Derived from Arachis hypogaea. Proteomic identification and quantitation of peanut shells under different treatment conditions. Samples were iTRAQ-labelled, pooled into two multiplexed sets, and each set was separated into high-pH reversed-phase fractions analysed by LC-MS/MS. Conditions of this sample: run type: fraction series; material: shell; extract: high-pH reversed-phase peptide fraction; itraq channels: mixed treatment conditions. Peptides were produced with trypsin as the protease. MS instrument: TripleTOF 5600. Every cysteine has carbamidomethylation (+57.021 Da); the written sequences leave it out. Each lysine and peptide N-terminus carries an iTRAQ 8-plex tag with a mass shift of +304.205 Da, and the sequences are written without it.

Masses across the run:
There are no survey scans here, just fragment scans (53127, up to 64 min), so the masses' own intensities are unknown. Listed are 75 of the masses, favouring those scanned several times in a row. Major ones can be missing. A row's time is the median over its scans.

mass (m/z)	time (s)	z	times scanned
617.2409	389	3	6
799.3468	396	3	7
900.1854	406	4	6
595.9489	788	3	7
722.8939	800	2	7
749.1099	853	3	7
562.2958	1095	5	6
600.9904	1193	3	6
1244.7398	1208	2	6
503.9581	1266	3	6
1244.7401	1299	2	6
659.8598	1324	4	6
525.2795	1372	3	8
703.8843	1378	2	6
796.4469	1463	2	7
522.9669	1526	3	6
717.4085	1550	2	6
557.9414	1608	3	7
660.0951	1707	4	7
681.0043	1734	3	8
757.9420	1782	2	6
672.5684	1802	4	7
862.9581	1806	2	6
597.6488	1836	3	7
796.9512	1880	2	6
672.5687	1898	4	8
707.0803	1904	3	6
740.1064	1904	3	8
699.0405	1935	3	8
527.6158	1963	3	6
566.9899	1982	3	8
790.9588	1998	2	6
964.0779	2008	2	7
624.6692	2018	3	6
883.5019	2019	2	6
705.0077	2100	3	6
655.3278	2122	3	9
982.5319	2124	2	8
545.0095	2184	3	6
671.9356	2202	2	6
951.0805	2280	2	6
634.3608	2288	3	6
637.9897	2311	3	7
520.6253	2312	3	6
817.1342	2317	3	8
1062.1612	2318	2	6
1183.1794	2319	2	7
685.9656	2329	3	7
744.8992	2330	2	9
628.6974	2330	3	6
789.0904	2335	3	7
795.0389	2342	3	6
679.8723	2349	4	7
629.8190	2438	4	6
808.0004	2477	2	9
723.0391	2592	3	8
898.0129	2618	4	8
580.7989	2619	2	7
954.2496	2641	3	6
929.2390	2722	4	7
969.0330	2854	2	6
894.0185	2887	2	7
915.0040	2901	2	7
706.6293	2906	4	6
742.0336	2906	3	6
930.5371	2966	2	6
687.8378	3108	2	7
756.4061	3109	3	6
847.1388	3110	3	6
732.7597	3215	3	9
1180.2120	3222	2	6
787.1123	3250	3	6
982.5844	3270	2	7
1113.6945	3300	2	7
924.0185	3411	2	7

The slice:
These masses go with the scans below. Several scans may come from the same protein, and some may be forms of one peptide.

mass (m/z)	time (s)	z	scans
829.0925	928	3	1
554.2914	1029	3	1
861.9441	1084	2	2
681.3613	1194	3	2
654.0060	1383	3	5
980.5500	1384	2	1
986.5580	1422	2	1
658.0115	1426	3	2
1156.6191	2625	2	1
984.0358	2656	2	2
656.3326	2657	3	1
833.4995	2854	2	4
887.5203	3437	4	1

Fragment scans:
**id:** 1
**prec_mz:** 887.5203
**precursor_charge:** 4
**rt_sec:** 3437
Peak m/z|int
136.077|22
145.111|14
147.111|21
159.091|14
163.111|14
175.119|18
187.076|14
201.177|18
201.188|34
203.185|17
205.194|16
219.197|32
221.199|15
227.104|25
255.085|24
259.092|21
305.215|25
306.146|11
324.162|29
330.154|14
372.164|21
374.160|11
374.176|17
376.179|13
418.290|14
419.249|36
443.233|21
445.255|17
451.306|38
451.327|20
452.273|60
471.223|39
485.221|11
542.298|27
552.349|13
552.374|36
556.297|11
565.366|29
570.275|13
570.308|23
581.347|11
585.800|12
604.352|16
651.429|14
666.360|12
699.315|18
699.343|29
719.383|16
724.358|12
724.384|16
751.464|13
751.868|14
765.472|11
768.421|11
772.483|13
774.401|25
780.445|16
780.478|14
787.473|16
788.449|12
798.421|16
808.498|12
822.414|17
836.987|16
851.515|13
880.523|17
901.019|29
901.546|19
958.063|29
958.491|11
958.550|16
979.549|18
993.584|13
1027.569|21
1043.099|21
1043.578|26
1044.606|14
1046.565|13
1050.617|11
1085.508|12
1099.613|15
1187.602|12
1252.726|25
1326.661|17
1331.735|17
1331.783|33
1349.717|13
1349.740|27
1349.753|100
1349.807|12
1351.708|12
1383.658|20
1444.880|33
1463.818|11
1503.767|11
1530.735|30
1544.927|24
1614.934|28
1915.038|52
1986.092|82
Candidates:
* FLWVIRPDLVAGENAVLPPEFVEVTK (0.99)
Protein: Glycosyltransferase (Ahy_A06g030590, A0A445CWL7)
Matched peaks: 159.091 imm. W, 305.215 whole tag, 452.273 b1, 471.223 internal-PPEF, 552.374 y2, 565.366 b2, 651.429 y3, 772.483 b10++, 780.478 y4, 901.019 b13++, 1043.099 b16++, 1043.578 y17-NH3++, 1099.613 y18-H2O++, 1252.726 y8, 1331.735 y9-H2O, 1331.783 b8, 1349.753 y9, 1444.880 b9, 1614.934 y12-H2O, 1915.038 b14, 1986.092 b15

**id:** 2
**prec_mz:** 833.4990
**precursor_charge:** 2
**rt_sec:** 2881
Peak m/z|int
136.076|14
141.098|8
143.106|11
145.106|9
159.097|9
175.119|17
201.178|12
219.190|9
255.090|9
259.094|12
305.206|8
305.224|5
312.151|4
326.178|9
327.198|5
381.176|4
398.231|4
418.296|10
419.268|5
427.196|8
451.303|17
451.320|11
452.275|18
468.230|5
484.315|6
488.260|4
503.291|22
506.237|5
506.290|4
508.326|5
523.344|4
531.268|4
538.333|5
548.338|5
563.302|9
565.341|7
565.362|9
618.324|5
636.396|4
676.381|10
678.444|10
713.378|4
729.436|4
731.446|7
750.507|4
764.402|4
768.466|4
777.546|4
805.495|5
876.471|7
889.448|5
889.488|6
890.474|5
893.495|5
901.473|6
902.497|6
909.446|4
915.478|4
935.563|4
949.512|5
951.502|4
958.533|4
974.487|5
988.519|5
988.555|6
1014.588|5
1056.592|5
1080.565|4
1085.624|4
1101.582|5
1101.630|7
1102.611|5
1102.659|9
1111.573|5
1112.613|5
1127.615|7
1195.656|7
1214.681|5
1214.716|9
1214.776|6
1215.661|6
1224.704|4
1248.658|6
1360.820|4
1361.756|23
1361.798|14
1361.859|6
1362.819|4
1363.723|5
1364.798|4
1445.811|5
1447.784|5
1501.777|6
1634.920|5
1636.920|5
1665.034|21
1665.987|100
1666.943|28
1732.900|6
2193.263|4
Candidates:
* FILVGTLDNTLR (0.99)
Protein: WDR5-like beta-propeller domain-containing protein (Ahy_B01g055707, A0A445AWW0)
Matched peaks: 175.119 y1, 452.275 b1, 503.291 y4, 565.362 b2, 618.324 y5, 678.444 b3, 889.488 y8, 988.555 y9, 1101.630 y10, 1214.716 y11, 1361.756 b10-NH3, 1665.987 p

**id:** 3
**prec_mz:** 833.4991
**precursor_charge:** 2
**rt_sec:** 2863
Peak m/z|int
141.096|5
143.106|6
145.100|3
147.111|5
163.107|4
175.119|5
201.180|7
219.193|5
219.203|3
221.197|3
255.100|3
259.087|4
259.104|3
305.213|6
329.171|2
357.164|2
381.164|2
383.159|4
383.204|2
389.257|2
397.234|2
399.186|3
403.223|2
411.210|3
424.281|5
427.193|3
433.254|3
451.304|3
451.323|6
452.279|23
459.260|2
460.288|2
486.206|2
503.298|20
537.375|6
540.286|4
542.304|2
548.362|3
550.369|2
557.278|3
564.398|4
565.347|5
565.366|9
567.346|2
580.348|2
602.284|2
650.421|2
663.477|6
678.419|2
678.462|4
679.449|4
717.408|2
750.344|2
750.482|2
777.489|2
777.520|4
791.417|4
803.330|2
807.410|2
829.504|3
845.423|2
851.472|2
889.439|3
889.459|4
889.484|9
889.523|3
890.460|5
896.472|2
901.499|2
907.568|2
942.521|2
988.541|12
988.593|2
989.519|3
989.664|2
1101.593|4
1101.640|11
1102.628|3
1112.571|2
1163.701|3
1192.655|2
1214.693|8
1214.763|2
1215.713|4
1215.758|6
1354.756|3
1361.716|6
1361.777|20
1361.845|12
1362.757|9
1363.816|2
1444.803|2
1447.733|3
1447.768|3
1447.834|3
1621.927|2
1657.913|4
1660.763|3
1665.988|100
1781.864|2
The same precursor as scan 2 and at about the same time. The peaks in common include scan 2's b1, b2, y1, y4, y8, y9, y10 and y11.
Candidates:
* FILVGTLDNTLR (0.99)
Protein: WDR5-like beta-propeller domain-containing protein (Ahy_B01g055707, A0A445AWW0)
Matched peaks: 175.119 y1, 305.213 whole tag, 389.257 y3, 424.281 a1, 452.279 b1, 503.298 y4, 537.375 a2, 542.304 y10-H2O++, 565.366 b2, 678.462 b3, 777.520 b4, 889.484 y8, 988.541 y9, 1101.640 y10, 1163.701 b8, 1214.693 y11, 1361.777 b10-NH3, 1665.988 p

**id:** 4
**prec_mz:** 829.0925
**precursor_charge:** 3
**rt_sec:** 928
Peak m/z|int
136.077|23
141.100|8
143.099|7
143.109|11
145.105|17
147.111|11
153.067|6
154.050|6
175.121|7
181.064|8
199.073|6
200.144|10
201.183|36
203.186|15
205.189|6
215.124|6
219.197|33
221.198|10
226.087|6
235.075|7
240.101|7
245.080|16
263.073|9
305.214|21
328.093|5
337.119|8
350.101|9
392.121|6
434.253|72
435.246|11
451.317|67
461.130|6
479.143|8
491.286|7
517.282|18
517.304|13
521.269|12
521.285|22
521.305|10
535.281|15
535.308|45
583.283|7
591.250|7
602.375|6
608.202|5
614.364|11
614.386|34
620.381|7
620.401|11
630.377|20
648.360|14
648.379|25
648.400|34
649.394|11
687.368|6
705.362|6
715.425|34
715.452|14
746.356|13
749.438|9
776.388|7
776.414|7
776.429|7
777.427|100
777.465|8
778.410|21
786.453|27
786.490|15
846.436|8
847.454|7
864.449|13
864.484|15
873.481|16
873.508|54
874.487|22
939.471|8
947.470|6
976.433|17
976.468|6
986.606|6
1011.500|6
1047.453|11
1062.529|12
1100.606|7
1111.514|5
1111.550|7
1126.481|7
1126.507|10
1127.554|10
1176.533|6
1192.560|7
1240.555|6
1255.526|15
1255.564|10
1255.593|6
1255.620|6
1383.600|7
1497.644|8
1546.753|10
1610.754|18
Candidates: no peptide assigned
Several fragments fit a peptide of similar m/z: ETIESM[+15.9949]DEQNLSATYK, 3+, precursor 828.42. Ions: 451.317 y1, 715.425 y3, 777.427 b4, 1011.500 b6, 1255.564 b8, 1610.754 b11

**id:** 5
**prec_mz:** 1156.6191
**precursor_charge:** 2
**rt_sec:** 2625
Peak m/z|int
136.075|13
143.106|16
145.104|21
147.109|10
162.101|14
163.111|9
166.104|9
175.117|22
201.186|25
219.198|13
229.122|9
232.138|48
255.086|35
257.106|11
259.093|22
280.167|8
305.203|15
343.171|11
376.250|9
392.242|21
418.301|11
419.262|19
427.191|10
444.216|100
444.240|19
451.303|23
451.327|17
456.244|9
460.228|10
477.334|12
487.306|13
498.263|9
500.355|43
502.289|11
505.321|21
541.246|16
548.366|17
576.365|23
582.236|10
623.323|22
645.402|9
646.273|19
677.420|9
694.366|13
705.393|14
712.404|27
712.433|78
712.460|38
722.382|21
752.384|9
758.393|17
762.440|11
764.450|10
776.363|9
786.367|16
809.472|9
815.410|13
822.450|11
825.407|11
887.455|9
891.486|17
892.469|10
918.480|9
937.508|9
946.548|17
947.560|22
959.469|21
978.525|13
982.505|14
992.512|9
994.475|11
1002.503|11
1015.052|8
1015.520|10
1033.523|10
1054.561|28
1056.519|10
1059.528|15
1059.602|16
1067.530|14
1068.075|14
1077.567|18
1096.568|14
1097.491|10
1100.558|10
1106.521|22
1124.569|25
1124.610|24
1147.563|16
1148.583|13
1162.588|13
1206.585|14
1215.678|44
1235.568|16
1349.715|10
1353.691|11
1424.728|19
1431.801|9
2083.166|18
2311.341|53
Candidates:
* NM[+15.9949]GYPVDGLAFDPDLVIR (0.90)
Protein: 5'-nucleotidase domain-containing protein (Ahy_A01g000554, A0A445EKR7)
Matched peaks: 136.075 imm. Y, 175.117 y1, 419.262 b1, 500.355 y4, 502.289 b2-CH4SO, 623.323 b3, 712.433 y6, 722.382 b4-CH4SO, 786.367 b4, 982.505 b6, 1033.523 b7-CH4SO, 1215.678 y11

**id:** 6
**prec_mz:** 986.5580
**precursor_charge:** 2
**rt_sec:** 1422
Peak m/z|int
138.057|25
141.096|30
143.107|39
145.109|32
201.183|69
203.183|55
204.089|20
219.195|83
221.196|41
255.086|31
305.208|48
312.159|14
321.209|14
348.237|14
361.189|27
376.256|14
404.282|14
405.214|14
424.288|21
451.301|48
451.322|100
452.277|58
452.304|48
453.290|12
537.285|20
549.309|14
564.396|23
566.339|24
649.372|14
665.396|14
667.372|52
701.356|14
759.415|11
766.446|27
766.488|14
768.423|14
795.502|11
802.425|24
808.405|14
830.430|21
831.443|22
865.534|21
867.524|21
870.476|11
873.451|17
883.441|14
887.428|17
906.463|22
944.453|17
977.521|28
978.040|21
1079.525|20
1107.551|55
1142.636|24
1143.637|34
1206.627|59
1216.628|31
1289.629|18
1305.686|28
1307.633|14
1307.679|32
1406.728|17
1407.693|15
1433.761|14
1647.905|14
Candidates:
* FSQYGGYVTVDK (0.99)
Protein: Carboxypeptidase (Ahy_A03g016013, A0A445E1T5)
Matched peaks: 424.288 a1, 451.322 y1, 452.277 b1, 549.309 y2-NH3, 566.339 y2, 649.372 b3-H2O, 667.372 b3, 766.446 y4, 830.430 b4, 865.534 y5, 977.521 p-H2O++, 978.040 p-NH3++, 1107.551 b7, 1142.636 y8, 1206.627 b8, 1289.629 b9-H2O, 1305.686 y9, 1307.679 b9, 1406.728 b10, 1433.761 y10

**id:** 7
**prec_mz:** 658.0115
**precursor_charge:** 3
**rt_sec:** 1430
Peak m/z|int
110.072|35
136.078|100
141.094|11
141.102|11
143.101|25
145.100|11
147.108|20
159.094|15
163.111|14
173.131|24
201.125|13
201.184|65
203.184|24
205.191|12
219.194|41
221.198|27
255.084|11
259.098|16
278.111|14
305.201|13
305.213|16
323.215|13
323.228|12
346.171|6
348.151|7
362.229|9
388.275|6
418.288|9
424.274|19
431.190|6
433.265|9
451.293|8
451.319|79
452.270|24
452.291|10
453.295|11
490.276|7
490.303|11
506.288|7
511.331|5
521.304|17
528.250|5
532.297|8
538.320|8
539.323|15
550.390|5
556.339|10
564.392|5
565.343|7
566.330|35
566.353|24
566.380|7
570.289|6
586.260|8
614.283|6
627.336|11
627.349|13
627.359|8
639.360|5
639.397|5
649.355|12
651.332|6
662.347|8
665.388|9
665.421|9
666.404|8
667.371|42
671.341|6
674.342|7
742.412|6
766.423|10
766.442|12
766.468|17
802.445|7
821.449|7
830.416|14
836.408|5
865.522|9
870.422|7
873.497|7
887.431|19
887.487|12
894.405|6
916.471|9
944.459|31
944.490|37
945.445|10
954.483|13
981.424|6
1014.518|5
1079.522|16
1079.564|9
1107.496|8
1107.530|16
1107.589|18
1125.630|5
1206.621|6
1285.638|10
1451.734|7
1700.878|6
Same neutral mass as scan 6, at another charge and at about the same time. Recurring here: that scan's b3, b7, b8, y1, y2 and y5.
Candidates:
* FSQYGGYVTVDK (0.99)
Protein: Carboxypeptidase (Ahy_A03g016013, A0A445E1T5)
Matched peaks: 136.078 imm. Y, 305.213 whole tag, 424.274 y5-H2O++, 433.265 y5++, 451.319 y1, 452.291 b1, 506.288 y6-NH3++, 511.331 a2, 521.304 b2-H2O, 539.323 b2, 566.353 y2, 649.355 b3-H2O, 665.421 y3, 667.371 b3, 766.468 y4, 865.522 y5, 870.422 b5-NH3, 944.490 b6, 1107.530 b7, 1125.630 y8-NH3, 1206.621 b8

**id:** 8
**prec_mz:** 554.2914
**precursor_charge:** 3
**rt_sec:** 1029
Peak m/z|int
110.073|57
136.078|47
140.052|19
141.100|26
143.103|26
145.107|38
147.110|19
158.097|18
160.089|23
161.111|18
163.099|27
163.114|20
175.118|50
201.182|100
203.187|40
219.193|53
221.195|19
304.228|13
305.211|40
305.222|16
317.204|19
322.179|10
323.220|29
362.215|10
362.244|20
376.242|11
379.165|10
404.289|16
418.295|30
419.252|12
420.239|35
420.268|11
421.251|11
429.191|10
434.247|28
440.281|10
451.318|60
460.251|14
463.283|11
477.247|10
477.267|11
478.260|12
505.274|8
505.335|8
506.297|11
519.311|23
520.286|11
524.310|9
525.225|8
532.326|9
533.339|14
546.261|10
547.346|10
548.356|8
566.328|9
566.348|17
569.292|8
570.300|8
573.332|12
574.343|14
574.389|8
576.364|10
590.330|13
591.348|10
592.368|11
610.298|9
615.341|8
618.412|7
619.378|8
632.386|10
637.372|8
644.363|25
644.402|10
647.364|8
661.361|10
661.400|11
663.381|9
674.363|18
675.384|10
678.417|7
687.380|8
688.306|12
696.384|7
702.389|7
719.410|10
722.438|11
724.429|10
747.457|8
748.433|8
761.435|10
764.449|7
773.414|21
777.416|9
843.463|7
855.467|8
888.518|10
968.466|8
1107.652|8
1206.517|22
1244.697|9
Candidates: no reliable match

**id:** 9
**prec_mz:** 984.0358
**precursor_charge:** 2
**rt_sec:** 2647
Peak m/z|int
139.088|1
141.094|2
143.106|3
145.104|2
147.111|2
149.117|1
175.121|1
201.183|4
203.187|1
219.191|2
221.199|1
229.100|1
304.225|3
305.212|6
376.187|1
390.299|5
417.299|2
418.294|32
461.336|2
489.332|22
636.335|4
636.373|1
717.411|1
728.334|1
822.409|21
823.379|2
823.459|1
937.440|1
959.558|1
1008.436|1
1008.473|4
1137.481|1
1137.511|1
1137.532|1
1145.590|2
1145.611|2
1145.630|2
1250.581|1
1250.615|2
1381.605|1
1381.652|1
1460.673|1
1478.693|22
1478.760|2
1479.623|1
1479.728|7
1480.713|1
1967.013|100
Candidates:
* IAPMLEADGELFNSR (0.99)
Protein: 5'-nucleotidase domain-containing protein (Ahy_A01g000554, A0A445EKR7)
Matched peaks: 175.121 y1, 229.100 internal-PM, 305.212 whole tag, 376.187 y3, 390.299 a1, 418.294 b1, 461.336 a2, 489.332 b2, 636.335 y5, 822.409 y7, 937.440 y8, 959.558 b6, 1008.473 y9, 1137.511 y10, 1145.611 b8, 1250.615 y11, 1381.652 y12, 1460.673 y13-H2O, 1478.693 y13, 1967.013 p

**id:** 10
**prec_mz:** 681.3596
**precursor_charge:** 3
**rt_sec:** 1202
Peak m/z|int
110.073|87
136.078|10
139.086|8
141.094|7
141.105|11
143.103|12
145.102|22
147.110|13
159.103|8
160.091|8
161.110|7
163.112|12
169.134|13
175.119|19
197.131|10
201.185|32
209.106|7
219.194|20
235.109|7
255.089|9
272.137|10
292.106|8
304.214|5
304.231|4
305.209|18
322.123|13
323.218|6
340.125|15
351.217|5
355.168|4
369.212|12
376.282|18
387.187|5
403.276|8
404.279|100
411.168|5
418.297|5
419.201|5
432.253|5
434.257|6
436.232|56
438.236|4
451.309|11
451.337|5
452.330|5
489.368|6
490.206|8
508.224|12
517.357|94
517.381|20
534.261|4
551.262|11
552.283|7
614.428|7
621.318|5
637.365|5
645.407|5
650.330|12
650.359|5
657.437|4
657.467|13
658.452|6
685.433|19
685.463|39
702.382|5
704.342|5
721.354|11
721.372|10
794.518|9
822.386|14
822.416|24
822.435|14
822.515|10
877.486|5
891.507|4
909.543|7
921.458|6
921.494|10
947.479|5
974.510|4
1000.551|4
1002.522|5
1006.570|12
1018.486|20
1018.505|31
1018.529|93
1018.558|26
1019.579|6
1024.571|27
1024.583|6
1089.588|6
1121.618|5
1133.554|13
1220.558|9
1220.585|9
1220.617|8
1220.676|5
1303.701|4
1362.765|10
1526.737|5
Candidates:
* VLPAHSDPVTAVDFNR (0.99)
Protein: WDR5-like beta-propeller domain-containing protein (Ahy_B01g055707, A0A445AWW0)
Matched peaks: 110.073 imm. H, 175.119 y1, 272.137 y2-NH3, 305.209 whole tag, 340.125 internal-HSD, 369.212 internal-PVTA, 376.282 a1, 387.187 internal-TAVD, 404.279 b1, 419.201 y3-NH3, 436.232 y3, 489.368 a2, 517.357 b2, 551.262 y4, 614.428 b3, 650.330 y5, 685.463 b4, 704.342 y6-NH3, 721.354 y6, 794.518 a5, 822.416 y7, 822.515 b5, 877.486 b14++, 909.543 b6, 921.494 y8, 1006.570 b7-H2O, 1018.529 y9, 1024.571 b7, 1121.618 b8, 1133.554 y10, 1220.585 y11, 1220.676 b9

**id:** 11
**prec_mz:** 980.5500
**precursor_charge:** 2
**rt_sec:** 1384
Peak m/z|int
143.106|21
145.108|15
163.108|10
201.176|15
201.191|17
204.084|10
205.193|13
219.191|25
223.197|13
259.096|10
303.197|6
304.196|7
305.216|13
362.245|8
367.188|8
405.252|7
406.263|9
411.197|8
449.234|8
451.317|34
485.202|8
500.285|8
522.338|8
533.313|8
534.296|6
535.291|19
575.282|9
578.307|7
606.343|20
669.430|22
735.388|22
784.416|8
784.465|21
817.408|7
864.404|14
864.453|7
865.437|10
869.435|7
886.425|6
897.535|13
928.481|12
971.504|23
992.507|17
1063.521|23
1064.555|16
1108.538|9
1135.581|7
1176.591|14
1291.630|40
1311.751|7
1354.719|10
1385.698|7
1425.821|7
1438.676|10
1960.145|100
Candidates:
* TEAEEQALDFAK (0.99)
Protein: Cinnamoyl-CoA reductase (DS421_19g636730, A0A6B9V3N5)
Matched peaks: 305.216 whole tag, 406.263 b1, 451.317 y1, 606.343 b3, 669.430 y3, 735.388 b4, 784.465 y4, 897.535 y5, 971.504 p-H2O++, 1063.521 b7, 1176.591 b8, 1291.630 b9, 1354.719 y9, 1438.676 b10

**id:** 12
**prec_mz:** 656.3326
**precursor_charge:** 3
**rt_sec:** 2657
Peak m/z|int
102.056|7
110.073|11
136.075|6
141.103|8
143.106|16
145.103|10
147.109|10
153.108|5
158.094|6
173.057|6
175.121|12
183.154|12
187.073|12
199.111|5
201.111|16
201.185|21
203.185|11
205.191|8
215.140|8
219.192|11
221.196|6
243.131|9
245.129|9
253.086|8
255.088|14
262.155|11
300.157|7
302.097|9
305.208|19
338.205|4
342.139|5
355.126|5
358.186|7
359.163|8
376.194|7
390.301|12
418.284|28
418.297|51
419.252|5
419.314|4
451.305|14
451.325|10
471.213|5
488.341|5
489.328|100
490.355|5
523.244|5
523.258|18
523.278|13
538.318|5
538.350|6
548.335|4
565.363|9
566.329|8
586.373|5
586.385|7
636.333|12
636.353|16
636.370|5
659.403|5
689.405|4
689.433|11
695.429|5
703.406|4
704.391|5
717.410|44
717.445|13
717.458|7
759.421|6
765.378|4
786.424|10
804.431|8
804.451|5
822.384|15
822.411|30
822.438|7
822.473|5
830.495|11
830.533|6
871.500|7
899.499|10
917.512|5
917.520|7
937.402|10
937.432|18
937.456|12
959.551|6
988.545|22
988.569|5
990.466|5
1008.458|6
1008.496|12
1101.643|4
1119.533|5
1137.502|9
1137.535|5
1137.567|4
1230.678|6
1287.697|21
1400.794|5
The same neutral mass as scan 9, in a different charge state and at about the same time. Recurring here: scan 9's b2, b6, y1, y3, y7, y8, y9 and y10.
Candidates:
* IAPMLEADGELFNSR (0.99)
Protein: 5'-nucleotidase domain-containing protein (Ahy_A01g000554, A0A445EKR7)
Matched peaks: 102.056 imm. E, 158.094 y1-NH3, 175.121 y1, 245.129 y2-NH3, 262.155 y2, 300.157 internal-GEL, 302.097 internal-DGE, 358.186 y3-H2O, 359.163 y3-NH3, 376.194 y3, 390.301 a1, 418.297 b1, 489.328 b2, 523.258 y4, 586.385 b3, 636.353 y5, 765.378 y6, 822.411 y7, 830.495 b5, 937.432 y8, 959.551 b6, 990.466 y9-H2O, 1008.458 y9, 1137.502 y10

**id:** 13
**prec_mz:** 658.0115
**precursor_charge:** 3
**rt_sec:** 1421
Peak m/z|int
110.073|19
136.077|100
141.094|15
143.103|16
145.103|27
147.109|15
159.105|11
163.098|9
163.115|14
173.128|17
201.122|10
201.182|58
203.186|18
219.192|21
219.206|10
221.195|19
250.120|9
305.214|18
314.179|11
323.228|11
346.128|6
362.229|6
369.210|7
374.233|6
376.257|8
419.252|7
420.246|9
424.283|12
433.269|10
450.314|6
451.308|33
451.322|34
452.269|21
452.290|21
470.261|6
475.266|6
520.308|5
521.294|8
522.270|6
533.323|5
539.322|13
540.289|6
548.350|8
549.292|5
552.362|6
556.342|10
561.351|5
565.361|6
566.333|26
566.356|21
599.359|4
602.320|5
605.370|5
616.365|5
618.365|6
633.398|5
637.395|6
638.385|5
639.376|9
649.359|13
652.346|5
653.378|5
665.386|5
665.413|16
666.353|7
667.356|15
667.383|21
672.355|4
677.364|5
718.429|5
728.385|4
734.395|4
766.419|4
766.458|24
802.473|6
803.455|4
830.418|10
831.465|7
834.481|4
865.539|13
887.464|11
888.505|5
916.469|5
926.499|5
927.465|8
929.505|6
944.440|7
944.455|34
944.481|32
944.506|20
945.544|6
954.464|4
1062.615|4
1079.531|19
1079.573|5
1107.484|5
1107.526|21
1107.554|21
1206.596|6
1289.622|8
Same precursor as scan 7 and at about the same time. Recurring here: that scan's b7, b8, y1, y2, y3, y4, y5 and y5++.
Candidates:
* FSQYGGYVTVDK (0.99)
Protein: Carboxypeptidase (Ahy_A03g016013, A0A445E1T5)
Matched peaks: 136.077 imm. Y, 305.214 whole tag, 424.283 a1, 433.269 y5++, 451.322 y1, 452.290 b1, 521.294 b2-H2O, 539.322 b2, 548.350 y2-H2O, 566.356 y2, 639.376 a3, 649.359 b3-H2O, 652.346 p-NH3+++, 665.413 y3, 667.383 b3, 766.458 y4, 865.539 y5, 887.464 b5, 927.465 b6-NH3, 944.481 b6, 1107.554 b7, 1206.596 b8, 1289.622 b9-H2O

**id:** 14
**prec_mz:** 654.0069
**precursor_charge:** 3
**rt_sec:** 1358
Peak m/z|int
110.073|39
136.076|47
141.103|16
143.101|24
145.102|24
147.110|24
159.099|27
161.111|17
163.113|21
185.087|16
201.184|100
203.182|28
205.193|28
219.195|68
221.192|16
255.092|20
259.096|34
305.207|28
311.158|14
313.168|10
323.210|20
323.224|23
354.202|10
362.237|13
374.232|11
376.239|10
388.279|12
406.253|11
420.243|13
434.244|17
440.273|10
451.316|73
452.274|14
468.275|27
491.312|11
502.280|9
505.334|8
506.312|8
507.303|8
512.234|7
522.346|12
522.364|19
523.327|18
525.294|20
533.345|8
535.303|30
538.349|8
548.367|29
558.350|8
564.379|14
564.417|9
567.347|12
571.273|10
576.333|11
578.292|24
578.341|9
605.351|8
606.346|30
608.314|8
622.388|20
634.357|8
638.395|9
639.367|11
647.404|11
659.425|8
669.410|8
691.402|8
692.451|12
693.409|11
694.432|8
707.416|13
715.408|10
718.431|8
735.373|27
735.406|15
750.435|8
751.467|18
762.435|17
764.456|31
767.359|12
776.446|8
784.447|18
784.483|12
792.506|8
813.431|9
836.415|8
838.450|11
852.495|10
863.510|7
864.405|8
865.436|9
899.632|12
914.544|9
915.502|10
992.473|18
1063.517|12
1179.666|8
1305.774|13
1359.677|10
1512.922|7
The same neutral mass as scan 11, in a different charge state and at about the same time. Recurring here: scan 11's b1, b3, b4, b7, y1 and y4.
Candidates:
* TEAEEQALDFAK (0.99)
Protein: Cinnamoyl-CoA reductase (DS421_19g636730, A0A6B9V3N5)
Matched peaks: 406.253 b1, 440.273 y5-H2O++, 451.316 y1, 505.334 y2-NH3, 507.303 a2, 522.364 y2, 535.303 b2, 578.341 a3, 606.346 b3, 735.373 b4, 784.447 y4, 992.473 b6, 1063.517 b7

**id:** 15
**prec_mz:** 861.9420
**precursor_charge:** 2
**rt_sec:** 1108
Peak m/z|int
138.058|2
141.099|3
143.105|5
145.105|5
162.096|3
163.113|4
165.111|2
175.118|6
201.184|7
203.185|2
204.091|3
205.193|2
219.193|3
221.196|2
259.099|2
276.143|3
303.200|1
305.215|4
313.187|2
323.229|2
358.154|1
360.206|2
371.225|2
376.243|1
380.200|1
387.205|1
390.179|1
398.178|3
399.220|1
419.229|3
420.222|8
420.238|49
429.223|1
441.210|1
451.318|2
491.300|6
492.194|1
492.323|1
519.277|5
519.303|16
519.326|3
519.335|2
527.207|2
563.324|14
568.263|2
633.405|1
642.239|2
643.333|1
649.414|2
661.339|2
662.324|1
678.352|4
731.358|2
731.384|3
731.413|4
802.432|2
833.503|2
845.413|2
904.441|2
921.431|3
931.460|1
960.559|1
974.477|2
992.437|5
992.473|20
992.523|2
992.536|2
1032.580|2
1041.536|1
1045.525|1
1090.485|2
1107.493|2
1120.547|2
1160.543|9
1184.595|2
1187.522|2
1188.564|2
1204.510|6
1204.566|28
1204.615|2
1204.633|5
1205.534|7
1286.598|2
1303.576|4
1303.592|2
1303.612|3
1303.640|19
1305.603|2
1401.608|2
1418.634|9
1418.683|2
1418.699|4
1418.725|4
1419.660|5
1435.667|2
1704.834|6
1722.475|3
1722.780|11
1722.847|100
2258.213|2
Candidates:
* DVPDANEDFQLR (0.99)
Protein: MBD domain-containing protein (Ahy_A05g023386, A0A445D358)
Matched peaks: 175.118 y1, 420.238 b1, 519.303 b2, 527.207 internal-PDANE, 563.324 y4, 661.339 y5-NH3, 678.352 y5, 731.384 b4, 802.432 b5, 921.431 y7, 974.477 y8-H2O, 992.473 y8, 1045.525 b7, 1090.485 y9-NH3, 1107.493 y9, 1160.543 b8, 1187.522 y10-NH3, 1204.566 y10, 1286.598 y11-NH3, 1303.640 y11, 1418.634 b10-NH3, 1435.667 b10, 1722.847 p

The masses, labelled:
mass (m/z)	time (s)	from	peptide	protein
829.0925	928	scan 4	no label	-
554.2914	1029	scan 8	no label	-
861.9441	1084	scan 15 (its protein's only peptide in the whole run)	DVPDANEDFQLR	MBD domain-containing protein (A0A445D358) (rests on one peptide)
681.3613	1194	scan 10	VLPAHSDPVTAVDFNR	WDR5-like beta-propeller domain-containing protein (A0A445AWW0)
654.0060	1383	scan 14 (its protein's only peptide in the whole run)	TEAEEQALDFAK	Cinnamoyl-CoA reductase (A0A6B9V3N5) (rests on one peptide)
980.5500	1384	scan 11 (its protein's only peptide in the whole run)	TEAEEQALDFAK	Cinnamoyl-CoA reductase (A0A6B9V3N5) (rests on one peptide)
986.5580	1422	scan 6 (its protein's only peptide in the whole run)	FSQYGGYVTVDK	Carboxypeptidase (A0A445E1T5) (rests on one peptide)
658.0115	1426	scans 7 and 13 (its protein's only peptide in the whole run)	FSQYGGYVTVDK	Carboxypeptidase (A0A445E1T5) (rests on one peptide)
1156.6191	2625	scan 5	NM[+15.9949]GYPVDGLAFDPDLVIR	5'-nucleotidase domain-containing protein (A0A445EKR7)
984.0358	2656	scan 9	IAPMLEADGELFNSR	5'-nucleotidase domain-containing protein (A0A445EKR7)
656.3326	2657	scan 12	IAPMLEADGELFNSR	5'-nucleotidase domain-containing protein (A0A445EKR7)
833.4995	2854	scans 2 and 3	FILVGTLDNTLR	WDR5-like beta-propeller domain-containing protein (A0A445AWW0)
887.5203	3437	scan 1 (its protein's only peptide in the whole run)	FLWVIRPDLVAGENAVLPPEFVEVTK	Glycosyltransferase (A0A445CWL7) (rests on one peptide)

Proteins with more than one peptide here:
- Scans 2, 3 and 10: 2 peptides of WDR5-like beta-propeller domain-containing protein (Ahy_B01g055707, A0A445AWW0). These scans cover residues 152-167 and 214-225 of its 321 residues.
- Scans 5, 9 and 12: 2 peptides of 5'-nucleotidase domain-containing protein (Ahy_A01g000554, A0A445EKR7). These scans cover residues 193-210 and 550-564 of its 627 residues.